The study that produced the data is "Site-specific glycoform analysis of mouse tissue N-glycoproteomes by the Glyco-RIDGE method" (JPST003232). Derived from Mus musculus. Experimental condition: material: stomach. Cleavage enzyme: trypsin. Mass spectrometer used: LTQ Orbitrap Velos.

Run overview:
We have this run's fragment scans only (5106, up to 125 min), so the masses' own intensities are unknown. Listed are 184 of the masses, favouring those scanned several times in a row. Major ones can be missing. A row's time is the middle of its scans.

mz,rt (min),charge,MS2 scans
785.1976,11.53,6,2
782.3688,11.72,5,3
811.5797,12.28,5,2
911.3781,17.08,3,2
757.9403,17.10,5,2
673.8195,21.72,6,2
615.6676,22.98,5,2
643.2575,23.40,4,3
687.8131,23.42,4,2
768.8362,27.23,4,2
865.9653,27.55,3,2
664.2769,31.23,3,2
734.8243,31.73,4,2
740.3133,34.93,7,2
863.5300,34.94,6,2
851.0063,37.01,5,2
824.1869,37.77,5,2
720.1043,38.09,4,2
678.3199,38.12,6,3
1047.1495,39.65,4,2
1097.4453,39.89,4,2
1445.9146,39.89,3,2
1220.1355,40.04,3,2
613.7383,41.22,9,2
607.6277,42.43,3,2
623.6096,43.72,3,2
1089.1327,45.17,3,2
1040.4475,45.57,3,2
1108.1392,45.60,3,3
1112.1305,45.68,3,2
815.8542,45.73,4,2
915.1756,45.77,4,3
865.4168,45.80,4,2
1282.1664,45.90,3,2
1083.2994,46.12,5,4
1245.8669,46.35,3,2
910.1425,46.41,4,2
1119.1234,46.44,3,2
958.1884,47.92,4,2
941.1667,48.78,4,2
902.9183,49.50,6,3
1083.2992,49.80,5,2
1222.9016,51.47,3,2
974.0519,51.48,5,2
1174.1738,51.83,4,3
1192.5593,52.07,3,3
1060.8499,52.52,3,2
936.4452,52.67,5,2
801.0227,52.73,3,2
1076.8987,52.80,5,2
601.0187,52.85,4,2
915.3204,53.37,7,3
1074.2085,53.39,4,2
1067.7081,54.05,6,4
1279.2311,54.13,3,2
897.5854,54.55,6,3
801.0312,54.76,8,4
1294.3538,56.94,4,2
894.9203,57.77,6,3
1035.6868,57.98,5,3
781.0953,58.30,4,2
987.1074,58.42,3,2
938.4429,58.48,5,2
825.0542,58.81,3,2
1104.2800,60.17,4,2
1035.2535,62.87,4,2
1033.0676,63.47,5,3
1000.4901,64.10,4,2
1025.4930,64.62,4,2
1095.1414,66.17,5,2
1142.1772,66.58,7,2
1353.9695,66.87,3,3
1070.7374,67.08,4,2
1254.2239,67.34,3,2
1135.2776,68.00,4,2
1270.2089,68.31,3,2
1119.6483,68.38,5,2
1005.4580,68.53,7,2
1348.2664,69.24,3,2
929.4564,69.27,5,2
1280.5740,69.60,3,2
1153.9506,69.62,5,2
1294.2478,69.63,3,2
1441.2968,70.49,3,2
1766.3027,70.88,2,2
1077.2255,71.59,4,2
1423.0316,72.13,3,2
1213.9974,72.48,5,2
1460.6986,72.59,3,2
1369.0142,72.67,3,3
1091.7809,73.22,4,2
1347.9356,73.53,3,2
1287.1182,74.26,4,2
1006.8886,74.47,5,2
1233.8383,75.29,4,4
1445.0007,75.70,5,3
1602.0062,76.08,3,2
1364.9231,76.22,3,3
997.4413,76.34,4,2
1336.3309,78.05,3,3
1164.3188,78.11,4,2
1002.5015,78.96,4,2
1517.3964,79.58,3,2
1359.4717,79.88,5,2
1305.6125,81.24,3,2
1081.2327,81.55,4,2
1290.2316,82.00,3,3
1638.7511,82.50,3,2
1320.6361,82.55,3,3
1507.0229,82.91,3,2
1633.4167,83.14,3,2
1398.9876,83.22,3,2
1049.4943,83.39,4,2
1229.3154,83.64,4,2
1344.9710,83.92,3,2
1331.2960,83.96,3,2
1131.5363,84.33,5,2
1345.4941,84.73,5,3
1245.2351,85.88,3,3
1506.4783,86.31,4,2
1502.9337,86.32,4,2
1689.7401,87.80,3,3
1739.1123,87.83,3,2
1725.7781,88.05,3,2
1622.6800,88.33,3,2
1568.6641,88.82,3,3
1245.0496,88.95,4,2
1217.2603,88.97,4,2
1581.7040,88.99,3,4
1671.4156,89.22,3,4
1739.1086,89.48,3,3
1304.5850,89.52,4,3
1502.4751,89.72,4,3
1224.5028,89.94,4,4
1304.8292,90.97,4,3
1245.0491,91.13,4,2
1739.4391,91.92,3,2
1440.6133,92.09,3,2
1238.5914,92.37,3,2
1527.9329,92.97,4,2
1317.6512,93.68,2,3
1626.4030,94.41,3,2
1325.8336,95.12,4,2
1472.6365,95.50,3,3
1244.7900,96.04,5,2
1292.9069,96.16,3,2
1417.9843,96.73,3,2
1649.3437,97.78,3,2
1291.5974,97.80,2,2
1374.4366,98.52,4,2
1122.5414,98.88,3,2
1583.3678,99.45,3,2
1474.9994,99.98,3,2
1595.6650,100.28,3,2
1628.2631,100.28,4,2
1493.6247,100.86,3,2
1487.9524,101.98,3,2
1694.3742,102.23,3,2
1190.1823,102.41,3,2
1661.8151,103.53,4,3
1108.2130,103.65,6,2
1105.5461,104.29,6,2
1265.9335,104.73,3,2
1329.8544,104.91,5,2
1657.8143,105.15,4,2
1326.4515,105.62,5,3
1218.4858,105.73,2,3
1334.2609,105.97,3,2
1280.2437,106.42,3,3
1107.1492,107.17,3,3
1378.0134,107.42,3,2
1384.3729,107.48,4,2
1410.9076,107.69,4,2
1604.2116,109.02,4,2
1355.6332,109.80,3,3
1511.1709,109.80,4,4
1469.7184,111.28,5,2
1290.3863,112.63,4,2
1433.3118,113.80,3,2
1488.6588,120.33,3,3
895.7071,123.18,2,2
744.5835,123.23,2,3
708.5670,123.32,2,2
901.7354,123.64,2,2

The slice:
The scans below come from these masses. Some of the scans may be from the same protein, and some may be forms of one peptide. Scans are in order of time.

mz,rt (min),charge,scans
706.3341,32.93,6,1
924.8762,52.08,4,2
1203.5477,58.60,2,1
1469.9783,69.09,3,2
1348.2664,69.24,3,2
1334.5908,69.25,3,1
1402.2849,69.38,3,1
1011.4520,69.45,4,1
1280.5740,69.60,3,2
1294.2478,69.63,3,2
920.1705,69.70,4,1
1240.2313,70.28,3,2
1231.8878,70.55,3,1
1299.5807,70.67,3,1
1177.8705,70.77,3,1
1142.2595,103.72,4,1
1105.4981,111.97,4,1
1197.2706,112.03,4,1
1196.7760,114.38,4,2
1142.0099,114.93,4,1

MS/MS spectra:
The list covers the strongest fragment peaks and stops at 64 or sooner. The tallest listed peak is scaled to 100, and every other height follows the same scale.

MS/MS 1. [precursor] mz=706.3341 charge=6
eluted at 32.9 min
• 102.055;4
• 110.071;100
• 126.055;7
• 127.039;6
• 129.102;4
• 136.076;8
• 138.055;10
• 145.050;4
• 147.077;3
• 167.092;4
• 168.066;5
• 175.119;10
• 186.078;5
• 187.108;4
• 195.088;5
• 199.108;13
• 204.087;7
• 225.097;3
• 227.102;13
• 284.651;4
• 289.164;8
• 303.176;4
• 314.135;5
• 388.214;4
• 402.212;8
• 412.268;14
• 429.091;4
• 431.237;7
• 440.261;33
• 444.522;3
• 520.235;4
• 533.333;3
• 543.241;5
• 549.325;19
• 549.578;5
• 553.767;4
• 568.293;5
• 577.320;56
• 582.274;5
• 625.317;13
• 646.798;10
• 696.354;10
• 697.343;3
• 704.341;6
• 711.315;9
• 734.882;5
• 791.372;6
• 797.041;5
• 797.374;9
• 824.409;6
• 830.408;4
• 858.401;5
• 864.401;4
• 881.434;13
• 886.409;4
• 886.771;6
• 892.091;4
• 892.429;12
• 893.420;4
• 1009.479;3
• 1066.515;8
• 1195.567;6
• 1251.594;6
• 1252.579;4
Peaks accounted for: 175.119 -> y1 +R, 303.176 -> y2 +Q, 431.237 -> y3 +Q, 568.293 -> y4 +H, 284.651 -> y4²⁺, 625.317 -> y5 +G, 696.354 -> y6 +A, 824.409 -> y7 +Q, 881.434 -> y8 +G, 1066.515 -> y10 +GQ, 1195.567 -> y11 +E, 1252.579 -> y12 +G, 797.374 -> y23³⁺, 892.429 -> y26³⁺ +SVV, 440.261 -> b4, 577.320 -> b5 +H, 289.164 -> b5²⁺, 402.212 -> b7²⁺ +PE, 553.767 -> b10²⁺ +SSE, 582.274 -> b11²⁺ +G, 646.798 -> b12²⁺ +E, 711.315 -> b13²⁺ +E, 520.235 -> b14³⁺ +H, 412.268 -> a4, 549.325 -> a5, 167.092 -> GH-CO internal, 187.108 -> SV internal, 195.088 -> GH internal, 199.108 -> PE-CO internal, 225.097 -> HS internal, 227.102 -> PE internal, 314.135 -> PES internal, 102.055 -> immonium E, 110.071 -> immonium H
Best hit: RSPVHPESSEGEEHSVVPQRHSGSGHGHGEGQGQAGHQQR
Match probability: 90%
Could also be: none

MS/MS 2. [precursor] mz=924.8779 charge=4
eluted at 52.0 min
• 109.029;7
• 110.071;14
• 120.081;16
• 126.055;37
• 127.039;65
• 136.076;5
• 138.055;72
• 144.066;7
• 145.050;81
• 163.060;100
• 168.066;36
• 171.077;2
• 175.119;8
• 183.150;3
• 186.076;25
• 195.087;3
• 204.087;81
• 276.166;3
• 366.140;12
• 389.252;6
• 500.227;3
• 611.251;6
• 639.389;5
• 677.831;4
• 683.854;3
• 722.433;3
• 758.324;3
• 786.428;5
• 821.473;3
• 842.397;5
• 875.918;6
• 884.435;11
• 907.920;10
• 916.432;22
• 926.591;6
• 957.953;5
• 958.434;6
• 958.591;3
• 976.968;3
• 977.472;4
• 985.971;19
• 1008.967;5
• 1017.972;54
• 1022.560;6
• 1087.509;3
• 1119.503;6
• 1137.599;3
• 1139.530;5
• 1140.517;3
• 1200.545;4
Peaks accounted for: 175.119 -> y1 +R, 276.166 -> y2 +T, 389.252 -> y3 +L, 639.389 -> y5 +HL, 786.428 -> y6 +M[Oxidation], 1022.560 -> y8 +HV, 1137.599 -> y9 +D, 683.854 -> y11²⁺ +TQ, 722.433 -> y6-CH4SO, 138.055 -> ox HexNAc fragment, 144.066 -> ox HexNAc fragment, 168.066 -> ox HexNAc-2H2O, 186.076 -> ox HexNAc-H2O, 204.087 -> ox HexNAc, 366.140 -> ox HexHexNAc, 916.432 -> Y0²⁺, 1017.972 -> Y1²⁺, 1119.503 -> Y2²⁺, 1200.545 -> Y3²⁺, 110.071 -> immonium H, 136.076 -> immonium Y
Best hit: YGN[Glycan:HexNAc2Hex9]MTQDHVM[Oxidation]HLLTR
Match probability: 90%
Could also be: none

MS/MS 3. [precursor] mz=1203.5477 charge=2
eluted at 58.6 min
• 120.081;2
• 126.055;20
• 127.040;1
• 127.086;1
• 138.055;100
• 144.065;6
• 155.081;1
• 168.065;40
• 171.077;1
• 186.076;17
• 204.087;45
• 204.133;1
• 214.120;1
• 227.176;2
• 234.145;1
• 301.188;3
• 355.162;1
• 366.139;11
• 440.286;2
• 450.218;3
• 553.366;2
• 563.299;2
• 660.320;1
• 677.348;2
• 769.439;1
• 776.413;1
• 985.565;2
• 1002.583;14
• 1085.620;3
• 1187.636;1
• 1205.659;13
Peaks accounted for: 234.145 -> y2 +SK, 214.120 -> b2 +VN, 138.055 -> ox HexNAc fragment, 144.065 -> ox HexNAc fragment, 168.065 -> ox HexNAc-2H2O, 186.076 -> ox HexNAc-H2O, 204.087 -> ox HexNAc, 366.139 -> ox HexHexNAc, 1002.583 -> Y0, 1205.659 -> Y1
Best hit: VNLSKINSK plus an N-glycan near 1403 Da; its composition is open
Match probability: 90%
Could also be: none

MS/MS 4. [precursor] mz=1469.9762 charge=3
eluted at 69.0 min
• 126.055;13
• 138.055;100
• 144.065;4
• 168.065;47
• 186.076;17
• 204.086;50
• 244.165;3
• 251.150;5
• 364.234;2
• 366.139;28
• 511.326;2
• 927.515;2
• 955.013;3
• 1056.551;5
Peaks accounted for: 244.165 -> y2 +PK, 511.326 -> y5 +GPL, 927.515 -> y9, 251.150 -> b2 +LH, 364.234 -> b3 +I, 138.055 -> ox HexNAc fragment, 144.065 -> ox HexNAc fragment, 168.065 -> ox HexNAc-2H2O, 186.076 -> ox HexNAc-H2O, 204.086 -> ox HexNAc, 366.139 -> ox HexHexNAc, 955.013 -> Y0²⁺, 1056.551 -> Y1²⁺
Best hit: LHINYNNLTESVGPLPK with an N-glycan of about 2499 Da, composition not settled
Match probability: 90%
Could also be: none

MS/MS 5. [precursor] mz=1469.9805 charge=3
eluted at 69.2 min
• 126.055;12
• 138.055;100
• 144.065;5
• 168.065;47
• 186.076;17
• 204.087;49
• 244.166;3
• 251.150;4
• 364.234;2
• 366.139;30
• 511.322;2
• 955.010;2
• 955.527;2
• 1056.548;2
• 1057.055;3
Peaks accounted for: 244.166 -> y2 +PK, 511.322 -> y5 +GPL, 251.150 -> b2 +LH, 364.234 -> b3 +I, 138.055 -> ox HexNAc fragment, 144.065 -> ox HexNAc fragment, 168.065 -> ox HexNAc-2H2O, 186.076 -> ox HexNAc-H2O, 204.087 -> ox HexNAc, 366.139 -> ox HexHexNAc, 955.010 -> Y0²⁺, 1056.548 -> Y1²⁺, 1057.055 -> Y1²⁺ 13C
Best hit: LHINYNNLTESVGPLPK with an N-glycan of about 2499 Da, composition not settled
Match probability: 90%
Could also be: none

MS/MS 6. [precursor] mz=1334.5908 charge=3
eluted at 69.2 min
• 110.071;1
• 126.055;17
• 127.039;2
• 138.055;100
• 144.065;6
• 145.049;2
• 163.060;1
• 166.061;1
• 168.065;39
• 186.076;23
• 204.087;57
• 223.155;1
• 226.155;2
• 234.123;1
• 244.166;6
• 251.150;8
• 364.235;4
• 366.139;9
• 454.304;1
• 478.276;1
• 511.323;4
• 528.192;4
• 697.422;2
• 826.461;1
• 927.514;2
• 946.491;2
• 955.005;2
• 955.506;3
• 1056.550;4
Peaks accounted for: 244.166 -> y2 +PK, 454.304 -> y4 +PL, 511.323 -> y5 +G, 697.422 -> y7 +SV, 826.461 -> y8 +E, 927.514 -> y9 +T, 251.150 -> b2 +LH, 364.235 -> b3 +I, 478.276 -> b4 +N, 226.155 -> y2-H2O, 223.155 -> a2, 138.055 -> ox HexNAc fragment, 144.065 -> ox HexNAc fragment, 168.065 -> ox HexNAc-2H2O, 186.076 -> ox HexNAc-H2O, 204.087 -> ox HexNAc, 366.139 -> ox HexHexNAc, 528.192 -> ox Hex2HexNAc, 955.005 -> Y0²⁺, 1056.550 -> Y1²⁺, 110.071 -> immonium H, 955.506 -> Y0²⁺ 13C
Best hit: LHINYNNLTESVGPLPK plus an N-glycan near 2093 Da; its composition is open
Match probability: 90%
Could also be: none

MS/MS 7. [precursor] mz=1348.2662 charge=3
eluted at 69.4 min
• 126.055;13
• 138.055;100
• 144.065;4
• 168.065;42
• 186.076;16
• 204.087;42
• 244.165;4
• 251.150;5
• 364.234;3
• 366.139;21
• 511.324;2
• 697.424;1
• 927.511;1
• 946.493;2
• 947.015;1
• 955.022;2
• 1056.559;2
Peaks accounted for: no assignments
Best hit: none found

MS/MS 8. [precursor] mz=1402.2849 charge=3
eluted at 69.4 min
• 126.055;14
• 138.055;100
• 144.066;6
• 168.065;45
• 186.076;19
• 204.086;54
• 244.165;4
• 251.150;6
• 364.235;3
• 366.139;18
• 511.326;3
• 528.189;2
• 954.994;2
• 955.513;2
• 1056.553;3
Peaks accounted for: 244.165 -> y2 +PK, 511.326 -> y5 +GPL, 251.150 -> b2 +LH, 364.235 -> b3 +I, 138.055 -> ox HexNAc fragment, 144.066 -> ox HexNAc fragment, 168.065 -> ox HexNAc-2H2O, 186.076 -> ox HexNAc-H2O, 204.086 -> ox HexNAc, 366.139 -> ox HexHexNAc, 528.189 -> ox Hex2HexNAc, 954.994 -> Y0²⁺, 1056.553 -> Y1²⁺
Best hit: LHINYNNLTESVGPLPK, glycosylated (about 2296 Da of glycan, composition uncertain)
Match probability: 90%
Could also be: none

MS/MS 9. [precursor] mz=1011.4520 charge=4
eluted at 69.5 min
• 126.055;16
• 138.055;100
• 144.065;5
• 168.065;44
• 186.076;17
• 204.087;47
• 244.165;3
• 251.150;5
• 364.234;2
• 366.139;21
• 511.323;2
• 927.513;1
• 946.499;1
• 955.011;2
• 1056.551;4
Peaks accounted for: 244.165 -> y2 +PK, 511.323 -> y5 +GPL, 927.513 -> y9, 251.150 -> b2 +LH, 364.234 -> b3 +I, 138.055 -> ox HexNAc fragment, 144.065 -> ox HexNAc fragment, 168.065 -> ox HexNAc-2H2O, 186.076 -> ox HexNAc-H2O, 204.087 -> ox HexNAc, 366.139 -> ox HexHexNAc, 955.011 -> Y0²⁺, 1056.551 -> Y1²⁺
Best hit: LHINYNNLTESVGPLPK plus an N-glycan near 2134 Da; its composition is open
Match probability: 90%
Could also be: none

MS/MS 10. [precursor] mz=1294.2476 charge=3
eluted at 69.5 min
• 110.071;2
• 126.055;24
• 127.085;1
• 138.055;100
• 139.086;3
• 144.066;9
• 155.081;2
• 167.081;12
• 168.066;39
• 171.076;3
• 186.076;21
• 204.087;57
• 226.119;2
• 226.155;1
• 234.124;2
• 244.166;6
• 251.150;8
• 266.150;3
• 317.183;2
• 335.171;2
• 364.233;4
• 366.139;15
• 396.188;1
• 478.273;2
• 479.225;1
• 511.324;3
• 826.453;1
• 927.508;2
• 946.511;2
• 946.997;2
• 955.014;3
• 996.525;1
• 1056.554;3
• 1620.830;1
Peaks accounted for: 244.166 -> y2 +PK, 511.324 -> y5 +GPL, 826.453 -> y8 +ESV, 927.508 -> y9 +T, 251.150 -> b2 +LH, 364.233 -> b3 +I, 478.273 -> b4 +N, 226.155 -> y2-H2O, 138.055 -> ox HexNAc fragment, 144.066 -> ox HexNAc fragment, 168.066 -> ox HexNAc-2H2O, 186.076 -> ox HexNAc-H2O, 204.087 -> ox HexNAc, 366.139 -> ox HexHexNAc, 955.014 -> Y0²⁺, 1056.554 -> Y1²⁺, 127.085 -> GP-CO internal, 155.081 -> GP internal, 110.071 -> immonium H
Best hit: LHINYNNLTESVGPLPK, glycosylated (about 1972 Da of glycan, composition uncertain)
Match probability: 90%
Could also be: none

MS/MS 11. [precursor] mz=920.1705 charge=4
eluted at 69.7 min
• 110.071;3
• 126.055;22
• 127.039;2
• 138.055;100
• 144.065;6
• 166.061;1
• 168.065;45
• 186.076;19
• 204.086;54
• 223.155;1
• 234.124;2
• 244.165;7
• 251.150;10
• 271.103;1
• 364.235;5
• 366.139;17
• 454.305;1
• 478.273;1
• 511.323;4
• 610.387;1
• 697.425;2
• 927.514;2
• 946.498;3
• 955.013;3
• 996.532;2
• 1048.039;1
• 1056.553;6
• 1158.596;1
Peaks accounted for: 244.165 -> y2 +PK, 454.305 -> y4 +PL, 511.323 -> y5 +G, 610.387 -> y6 +V, 697.425 -> y7 +S, 927.514 -> y9 +TE, 251.150 -> b2 +LH, 364.235 -> b3 +I, 478.273 -> b4 +N, 223.155 -> a2, 138.055 -> ox HexNAc fragment, 144.065 -> ox HexNAc fragment, 168.065 -> ox HexNAc-2H2O, 186.076 -> ox HexNAc-H2O, 204.086 -> ox HexNAc, 366.139 -> ox HexHexNAc, 955.013 -> Y0²⁺, 1056.553 -> Y1²⁺, 110.071 -> immonium H
Best hit: LHINYNNLTESVGPLPK plus an N-glycan near 1769 Da; its composition is open
Match probability: 90%
Could also be: none

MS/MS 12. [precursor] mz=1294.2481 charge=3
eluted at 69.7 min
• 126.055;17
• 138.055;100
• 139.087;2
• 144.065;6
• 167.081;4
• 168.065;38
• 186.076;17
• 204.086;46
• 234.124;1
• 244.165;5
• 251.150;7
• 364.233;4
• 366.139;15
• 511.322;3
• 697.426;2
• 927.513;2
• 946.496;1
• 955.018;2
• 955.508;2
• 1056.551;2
Peaks accounted for: 244.165 -> y2 +PK, 511.322 -> y5 +GPL, 697.426 -> y7 +SV, 927.513 -> y9 +TE, 251.150 -> b2 +LH, 364.233 -> b3 +I, 138.055 -> ox HexNAc fragment, 144.065 -> ox HexNAc fragment, 168.065 -> ox HexNAc-2H2O, 186.076 -> ox HexNAc-H2O, 204.086 -> ox HexNAc, 366.139 -> ox HexHexNAc, 955.018 -> Y0²⁺, 1056.551 -> Y1²⁺
Best hit: LHINYNNLTESVGPLPK plus an N-glycan near 1972 Da; its composition is open
Match probability: 90%
Could also be: none

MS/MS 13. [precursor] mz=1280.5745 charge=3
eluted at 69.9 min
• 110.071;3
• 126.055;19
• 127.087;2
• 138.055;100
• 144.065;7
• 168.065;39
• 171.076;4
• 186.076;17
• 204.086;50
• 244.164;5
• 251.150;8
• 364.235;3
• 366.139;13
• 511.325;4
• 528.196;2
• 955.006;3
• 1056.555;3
Peaks accounted for: 244.164 -> y2 +PK, 511.325 -> y5 +GPL, 251.150 -> b2 +LH, 364.235 -> b3 +I, 138.055 -> ox HexNAc fragment, 144.065 -> ox HexNAc fragment, 168.065 -> ox HexNAc-2H2O, 186.076 -> ox HexNAc-H2O, 204.086 -> ox HexNAc, 366.139 -> ox HexHexNAc, 528.196 -> ox Hex2HexNAc, 955.006 -> Y0²⁺, 1056.555 -> Y1²⁺, 110.071 -> immonium H
Best hit: LHINYNNLTESVGPLPK plus an N-glycan near 1931 Da; its composition is open
Match probability: 90%
Could also be: none

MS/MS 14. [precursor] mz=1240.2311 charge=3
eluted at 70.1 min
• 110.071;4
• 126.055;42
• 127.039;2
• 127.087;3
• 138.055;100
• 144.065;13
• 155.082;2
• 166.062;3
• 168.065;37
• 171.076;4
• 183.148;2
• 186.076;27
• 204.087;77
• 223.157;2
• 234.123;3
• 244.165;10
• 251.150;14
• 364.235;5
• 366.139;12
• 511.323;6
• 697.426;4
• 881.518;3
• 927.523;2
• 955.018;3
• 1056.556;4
Peaks accounted for: 244.165 -> y2 +PK, 511.323 -> y5 +GPL, 697.426 -> y7 +SV, 927.523 -> y9 +TE, 251.150 -> b2 +LH, 364.235 -> b3 +I, 223.157 -> a2, 138.055 -> ox HexNAc fragment, 144.065 -> ox HexNAc fragment, 168.065 -> ox HexNAc-2H2O, 186.076 -> ox HexNAc-H2O, 204.087 -> ox HexNAc, 366.139 -> ox HexHexNAc, 955.018 -> Y0²⁺, 1056.556 -> Y1²⁺, 127.087 -> GP-CO internal, 155.082 -> GP internal, 110.071 -> immonium H
Best hit: LHINYNNLTESVGPLPK, glycosylated (about 1810 Da of glycan, composition uncertain)
Match probability: 90%
Could also be: none

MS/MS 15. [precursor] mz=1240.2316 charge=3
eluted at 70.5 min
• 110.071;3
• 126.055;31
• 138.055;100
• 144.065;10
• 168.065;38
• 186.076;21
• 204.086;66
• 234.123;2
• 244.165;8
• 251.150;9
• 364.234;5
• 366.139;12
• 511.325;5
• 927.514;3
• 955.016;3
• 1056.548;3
Peaks accounted for: 244.165 -> y2 +PK, 511.325 -> y5 +GPL, 927.514 -> y9, 251.150 -> b2 +LH, 364.234 -> b3 +I, 138.055 -> ox HexNAc fragment, 144.065 -> ox HexNAc fragment, 168.065 -> ox HexNAc-2H2O, 186.076 -> ox HexNAc-H2O, 204.086 -> ox HexNAc, 366.139 -> ox HexHexNAc, 955.016 -> Y0²⁺, 1056.548 -> Y1²⁺, 110.071 -> immonium H
Best hit: LHINYNNLTESVGPLPK plus an N-glycan near 1810 Da; its composition is open
Match probability: 90%
Could also be: none

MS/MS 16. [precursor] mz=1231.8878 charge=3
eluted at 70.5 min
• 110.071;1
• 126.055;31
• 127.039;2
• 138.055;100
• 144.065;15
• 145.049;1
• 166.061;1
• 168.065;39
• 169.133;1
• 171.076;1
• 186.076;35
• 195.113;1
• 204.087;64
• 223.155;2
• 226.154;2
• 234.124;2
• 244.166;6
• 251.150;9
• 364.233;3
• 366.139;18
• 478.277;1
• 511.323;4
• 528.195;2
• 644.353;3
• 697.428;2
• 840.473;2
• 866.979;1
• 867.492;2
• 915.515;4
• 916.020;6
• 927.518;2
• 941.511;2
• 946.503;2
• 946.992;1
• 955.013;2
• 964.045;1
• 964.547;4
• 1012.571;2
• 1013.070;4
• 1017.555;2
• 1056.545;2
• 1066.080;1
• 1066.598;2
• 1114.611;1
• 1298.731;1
Peaks accounted for: 244.166 -> y2 +PK, 511.323 -> y5 +GPL, 697.428 -> y7 +SV, 927.518 -> y9 +TE, 251.150 -> b2 +LH, 364.233 -> b3 +I, 478.277 -> b4 +N, 226.154 -> y2-H2O, 223.155 -> a2, 138.055 -> ox HexNAc fragment, 144.065 -> ox HexNAc fragment, 168.065 -> ox HexNAc-2H2O, 186.076 -> ox HexNAc-H2O, 204.087 -> ox HexNAc, 366.139 -> ox HexHexNAc, 528.195 -> ox Hex2HexNAc, 955.013 -> Y0²⁺, 1056.545 -> Y1²⁺, 110.071 -> immonium H
Best hit: LHINYNN[Glycan:HexNAc4Hex6]LTESVGPLPK
Match probability: 90%
Could also be: none

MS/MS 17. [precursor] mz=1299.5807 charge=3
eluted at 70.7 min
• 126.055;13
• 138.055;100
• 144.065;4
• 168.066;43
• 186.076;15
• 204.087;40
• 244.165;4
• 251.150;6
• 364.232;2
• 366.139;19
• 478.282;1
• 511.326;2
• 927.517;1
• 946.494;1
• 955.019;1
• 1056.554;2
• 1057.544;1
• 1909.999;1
Peaks accounted for: 244.165 -> y2 +PK, 511.326 -> y5 +GPL, 927.517 -> y9, 251.150 -> b2 +LH, 364.232 -> b3 +I, 478.282 -> b4 +N, 138.055 -> ox HexNAc fragment, 144.065 -> ox HexNAc fragment, 168.066 -> ox HexNAc-2H2O, 186.076 -> ox HexNAc-H2O, 204.087 -> ox HexNAc, 366.139 -> ox HexHexNAc, 955.019 -> Y0²⁺, 1056.554 -> Y1²⁺
Best hit: LHINYNN[Glycan:HexNAc5Hex6]LTESVGPLPK
Match probability: 90%
Could also be: none

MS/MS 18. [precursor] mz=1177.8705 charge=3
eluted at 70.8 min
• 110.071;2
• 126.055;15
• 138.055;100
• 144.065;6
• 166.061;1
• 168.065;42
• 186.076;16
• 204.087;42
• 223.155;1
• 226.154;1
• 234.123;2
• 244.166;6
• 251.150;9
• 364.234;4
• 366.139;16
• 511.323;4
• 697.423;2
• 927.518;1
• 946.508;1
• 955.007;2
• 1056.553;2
Peaks accounted for: 244.166 -> y2 +PK, 511.323 -> y5 +GPL, 697.423 -> y7 +SV, 927.518 -> y9 +TE, 251.150 -> b2 +LH, 364.234 -> b3 +I, 226.154 -> y2-H2O, 223.155 -> a2, 138.055 -> ox HexNAc fragment, 144.065 -> ox HexNAc fragment, 168.065 -> ox HexNAc-2H2O, 186.076 -> ox HexNAc-H2O, 204.087 -> ox HexNAc, 366.139 -> ox HexHexNAc, 955.007 -> Y0²⁺, 1056.553 -> Y1²⁺, 110.071 -> immonium H
Best hit: LHINYNN[Glycan:HexNAc4Hex5]LTESVGPLPK
Match probability: 90%
Could also be: none

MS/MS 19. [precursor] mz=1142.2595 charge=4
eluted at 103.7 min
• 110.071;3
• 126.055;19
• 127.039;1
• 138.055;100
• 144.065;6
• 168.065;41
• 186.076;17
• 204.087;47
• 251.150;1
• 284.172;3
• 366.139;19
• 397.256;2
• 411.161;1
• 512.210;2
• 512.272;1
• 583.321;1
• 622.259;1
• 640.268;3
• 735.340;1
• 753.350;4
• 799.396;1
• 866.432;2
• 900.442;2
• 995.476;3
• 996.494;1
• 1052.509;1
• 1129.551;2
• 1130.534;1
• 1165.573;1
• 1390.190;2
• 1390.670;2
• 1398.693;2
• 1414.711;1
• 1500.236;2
Peaks accounted for: 284.172 -> y2 +HK, 397.256 -> y3 +I, 583.321 -> y5 +AD, 799.396 -> y7 +SE, 900.442 -> y8 +T, 1129.551 -> y10 +TQ, 411.161 -> b4, 512.210 -> b5 +T, 640.268 -> b6 +Q, 753.350 -> b7 +I, 866.432 -> b8 +L, 995.476 -> b9 +E, 1052.509 -> b10 +G, 1165.573 -> b11 +L, 622.259 -> b6-H2O, 735.340 -> b7-H2O, 138.055 -> ox HexNAc fragment, 144.065 -> ox HexNAc fragment, 168.065 -> ox HexNAc-2H2O, 186.076 -> ox HexNAc-H2O, 204.087 -> ox HexNAc, 366.139 -> ox HexHexNAc, 1398.693 -> Y0²⁺, 1500.236 -> Y1²⁺, 251.150 -> IH internal, 110.071 -> immonium H
Best hit: GDTHTQILEGLQFNLTQTSEADIHK plus an N-glycan near 1769 Da; its composition is open, taking the precursor as the M+1 isotope peak
Match probability: 90%
Could also be: none

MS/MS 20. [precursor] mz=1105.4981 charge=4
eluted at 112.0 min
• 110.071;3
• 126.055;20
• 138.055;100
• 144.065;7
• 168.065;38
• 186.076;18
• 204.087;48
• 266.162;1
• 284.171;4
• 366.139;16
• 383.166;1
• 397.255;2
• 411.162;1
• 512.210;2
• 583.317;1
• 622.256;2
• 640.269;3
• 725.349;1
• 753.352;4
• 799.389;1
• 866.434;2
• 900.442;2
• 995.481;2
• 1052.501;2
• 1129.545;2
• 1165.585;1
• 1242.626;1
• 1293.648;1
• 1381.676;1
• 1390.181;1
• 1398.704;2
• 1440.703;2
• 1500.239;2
Peaks accounted for: 284.171 -> y2 +HK, 397.255 -> y3 +I, 583.317 -> y5 +AD, 799.389 -> y7 +SE, 900.442 -> y8 +T, 1129.545 -> y10 +TQ, 1242.626 -> y11 +L, 411.162 -> b4, 512.210 -> b5 +T, 640.269 -> b6 +Q, 753.352 -> b7 +I, 866.434 -> b8 +L, 995.481 -> b9 +E, 1052.501 -> b10 +G, 1165.585 -> b11 +L, 1293.648 -> b12 +Q, 1440.703 -> b13 +F, 266.162 -> y2-H2O, 622.256 -> b6-H2O, 383.166 -> a4, 138.055 -> ox HexNAc fragment, 144.065 -> ox HexNAc fragment, 168.065 -> ox HexNAc-2H2O, 186.076 -> ox HexNAc-H2O, 204.087 -> ox HexNAc, 366.139 -> ox HexHexNAc, 1398.704 -> Y0²⁺, 1500.239 -> Y1²⁺, 110.071 -> immonium H
Best hit: GDTHTQILEGLQFN[Glycan:HexNAc4Hex5]LTQTSEADIHK
Match probability: 90%
Could also be: none

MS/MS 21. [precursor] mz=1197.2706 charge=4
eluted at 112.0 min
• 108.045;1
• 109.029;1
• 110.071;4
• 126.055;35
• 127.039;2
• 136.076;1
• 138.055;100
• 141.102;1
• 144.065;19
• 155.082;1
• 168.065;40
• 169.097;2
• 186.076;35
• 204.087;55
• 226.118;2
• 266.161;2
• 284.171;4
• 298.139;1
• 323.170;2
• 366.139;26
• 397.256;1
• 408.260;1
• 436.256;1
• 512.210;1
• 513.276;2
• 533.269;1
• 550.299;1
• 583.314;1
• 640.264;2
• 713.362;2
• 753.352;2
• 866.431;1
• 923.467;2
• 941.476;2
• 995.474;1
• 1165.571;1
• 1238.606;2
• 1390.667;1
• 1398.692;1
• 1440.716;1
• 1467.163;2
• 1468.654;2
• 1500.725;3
Peaks accounted for: no assignments
Best hit: unknown

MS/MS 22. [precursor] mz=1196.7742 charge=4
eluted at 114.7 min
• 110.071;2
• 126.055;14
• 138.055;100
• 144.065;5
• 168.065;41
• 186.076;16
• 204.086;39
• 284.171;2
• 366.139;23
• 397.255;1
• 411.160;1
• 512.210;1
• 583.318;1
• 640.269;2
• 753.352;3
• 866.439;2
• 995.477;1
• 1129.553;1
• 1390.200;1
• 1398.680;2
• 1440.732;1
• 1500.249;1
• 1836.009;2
Peaks accounted for: 284.171 -> y2 +HK, 397.255 -> y3 +I, 583.318 -> y5 +AD, 1129.553 -> y10, 411.160 -> b4, 512.210 -> b5 +T, 640.269 -> b6 +Q, 753.352 -> b7 +I, 866.439 -> b8 +L, 995.477 -> b9 +E, 138.055 -> ox HexNAc fragment, 144.065 -> ox HexNAc fragment, 168.065 -> ox HexNAc-2H2O, 186.076 -> ox HexNAc-H2O, 204.086 -> ox HexNAc, 366.139 -> ox HexHexNAc, 1398.680 -> Y0²⁺, 1500.249 -> Y1²⁺, 110.071 -> immonium H
Best hit: GDTHTQILEGLQFN[Glycan:HexNAc5Hex6]LTQTSEADIHK
Match probability: 90%
Could also be: none

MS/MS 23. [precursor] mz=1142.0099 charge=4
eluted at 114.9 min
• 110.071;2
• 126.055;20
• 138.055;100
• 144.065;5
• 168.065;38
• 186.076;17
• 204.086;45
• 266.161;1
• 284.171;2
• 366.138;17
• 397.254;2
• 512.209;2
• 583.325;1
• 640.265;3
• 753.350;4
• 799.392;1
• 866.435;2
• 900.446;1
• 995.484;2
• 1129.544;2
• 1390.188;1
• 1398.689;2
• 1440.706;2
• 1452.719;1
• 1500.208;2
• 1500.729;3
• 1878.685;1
Peaks accounted for: no assignments
Best hit: none found

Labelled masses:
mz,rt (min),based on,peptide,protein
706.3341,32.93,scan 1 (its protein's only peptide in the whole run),RSPVHPESSEGEEHSVVPQRHSGSGHGHGEGQGQAGHQQR,"Flg2, a contaminant (rests on one peptide)"
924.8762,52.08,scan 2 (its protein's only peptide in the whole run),YGN[Glycan:HexNAc2Hex9]MTQDHVM[Oxidation]HLLTR,Cd74 (rests on one peptide)
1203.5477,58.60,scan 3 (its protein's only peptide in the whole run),"VNLSKINSK, glycosylated (about 1403 Da of glycan, composition uncertain)",Bltp2 (rests on one peptide)
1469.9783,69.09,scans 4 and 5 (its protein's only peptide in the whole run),LHINYNNLTESVGPLPK carrying about 2499 Da of N-glycan of unsettled composition,Lum (rests on one peptide)
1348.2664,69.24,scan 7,unassigned,-
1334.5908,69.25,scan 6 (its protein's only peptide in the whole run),"LHINYNNLTESVGPLPK, glycosylated (about 2093 Da of glycan, composition uncertain)",Lum (rests on one peptide)
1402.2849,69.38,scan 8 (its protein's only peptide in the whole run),LHINYNNLTESVGPLPK plus an N-glycan near 2296 Da; its composition is open,Lum (rests on one peptide)
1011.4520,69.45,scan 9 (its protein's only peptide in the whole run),"LHINYNNLTESVGPLPK, glycosylated (about 2134 Da of glycan, composition uncertain)",Lum (rests on one peptide)
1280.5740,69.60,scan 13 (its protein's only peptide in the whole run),LHINYNNLTESVGPLPK carrying about 1931 Da of N-glycan of unsettled composition,Lum (rests on one peptide)
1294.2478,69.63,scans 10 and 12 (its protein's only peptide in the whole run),LHINYNNLTESVGPLPK plus an N-glycan near 1972 Da; its composition is open,Lum (rests on one peptide)
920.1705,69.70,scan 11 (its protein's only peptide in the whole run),LHINYNNLTESVGPLPK plus an N-glycan near 1769 Da; its composition is open,Lum (rests on one peptide)
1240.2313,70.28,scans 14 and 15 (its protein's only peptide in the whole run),LHINYNNLTESVGPLPK carrying about 1810 Da of N-glycan of unsettled composition,Lum (rests on one peptide)
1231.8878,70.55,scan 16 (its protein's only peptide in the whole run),LHINYNN[Glycan:HexNAc4Hex6]LTESVGPLPK,Lum (rests on one peptide)
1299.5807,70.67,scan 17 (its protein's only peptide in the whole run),LHINYNN[Glycan:HexNAc5Hex6]LTESVGPLPK,Lum (rests on one peptide)
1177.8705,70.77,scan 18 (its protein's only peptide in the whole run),LHINYNN[Glycan:HexNAc4Hex5]LTESVGPLPK,Lum (rests on one peptide)
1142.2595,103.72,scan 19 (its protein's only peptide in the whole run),"GDTHTQILEGLQFNLTQTSEADIHK, glycosylated (about 1769 Da of glycan, composition uncertain), taking the precursor as the M+1 isotope peak",Serpina1b (or a close relative) (rests on one peptide)
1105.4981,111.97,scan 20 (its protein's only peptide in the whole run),GDTHTQILEGLQFN[Glycan:HexNAc4Hex5]LTQTSEADIHK,Serpina1b (or a close relative) (rests on one peptide)
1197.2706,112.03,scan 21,unassigned,-
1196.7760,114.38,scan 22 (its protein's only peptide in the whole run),GDTHTQILEGLQFN[Glycan:HexNAc5Hex6]LTQTSEADIHK,Serpina1b (or a close relative) (rests on one peptide)
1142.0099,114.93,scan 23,unassigned,-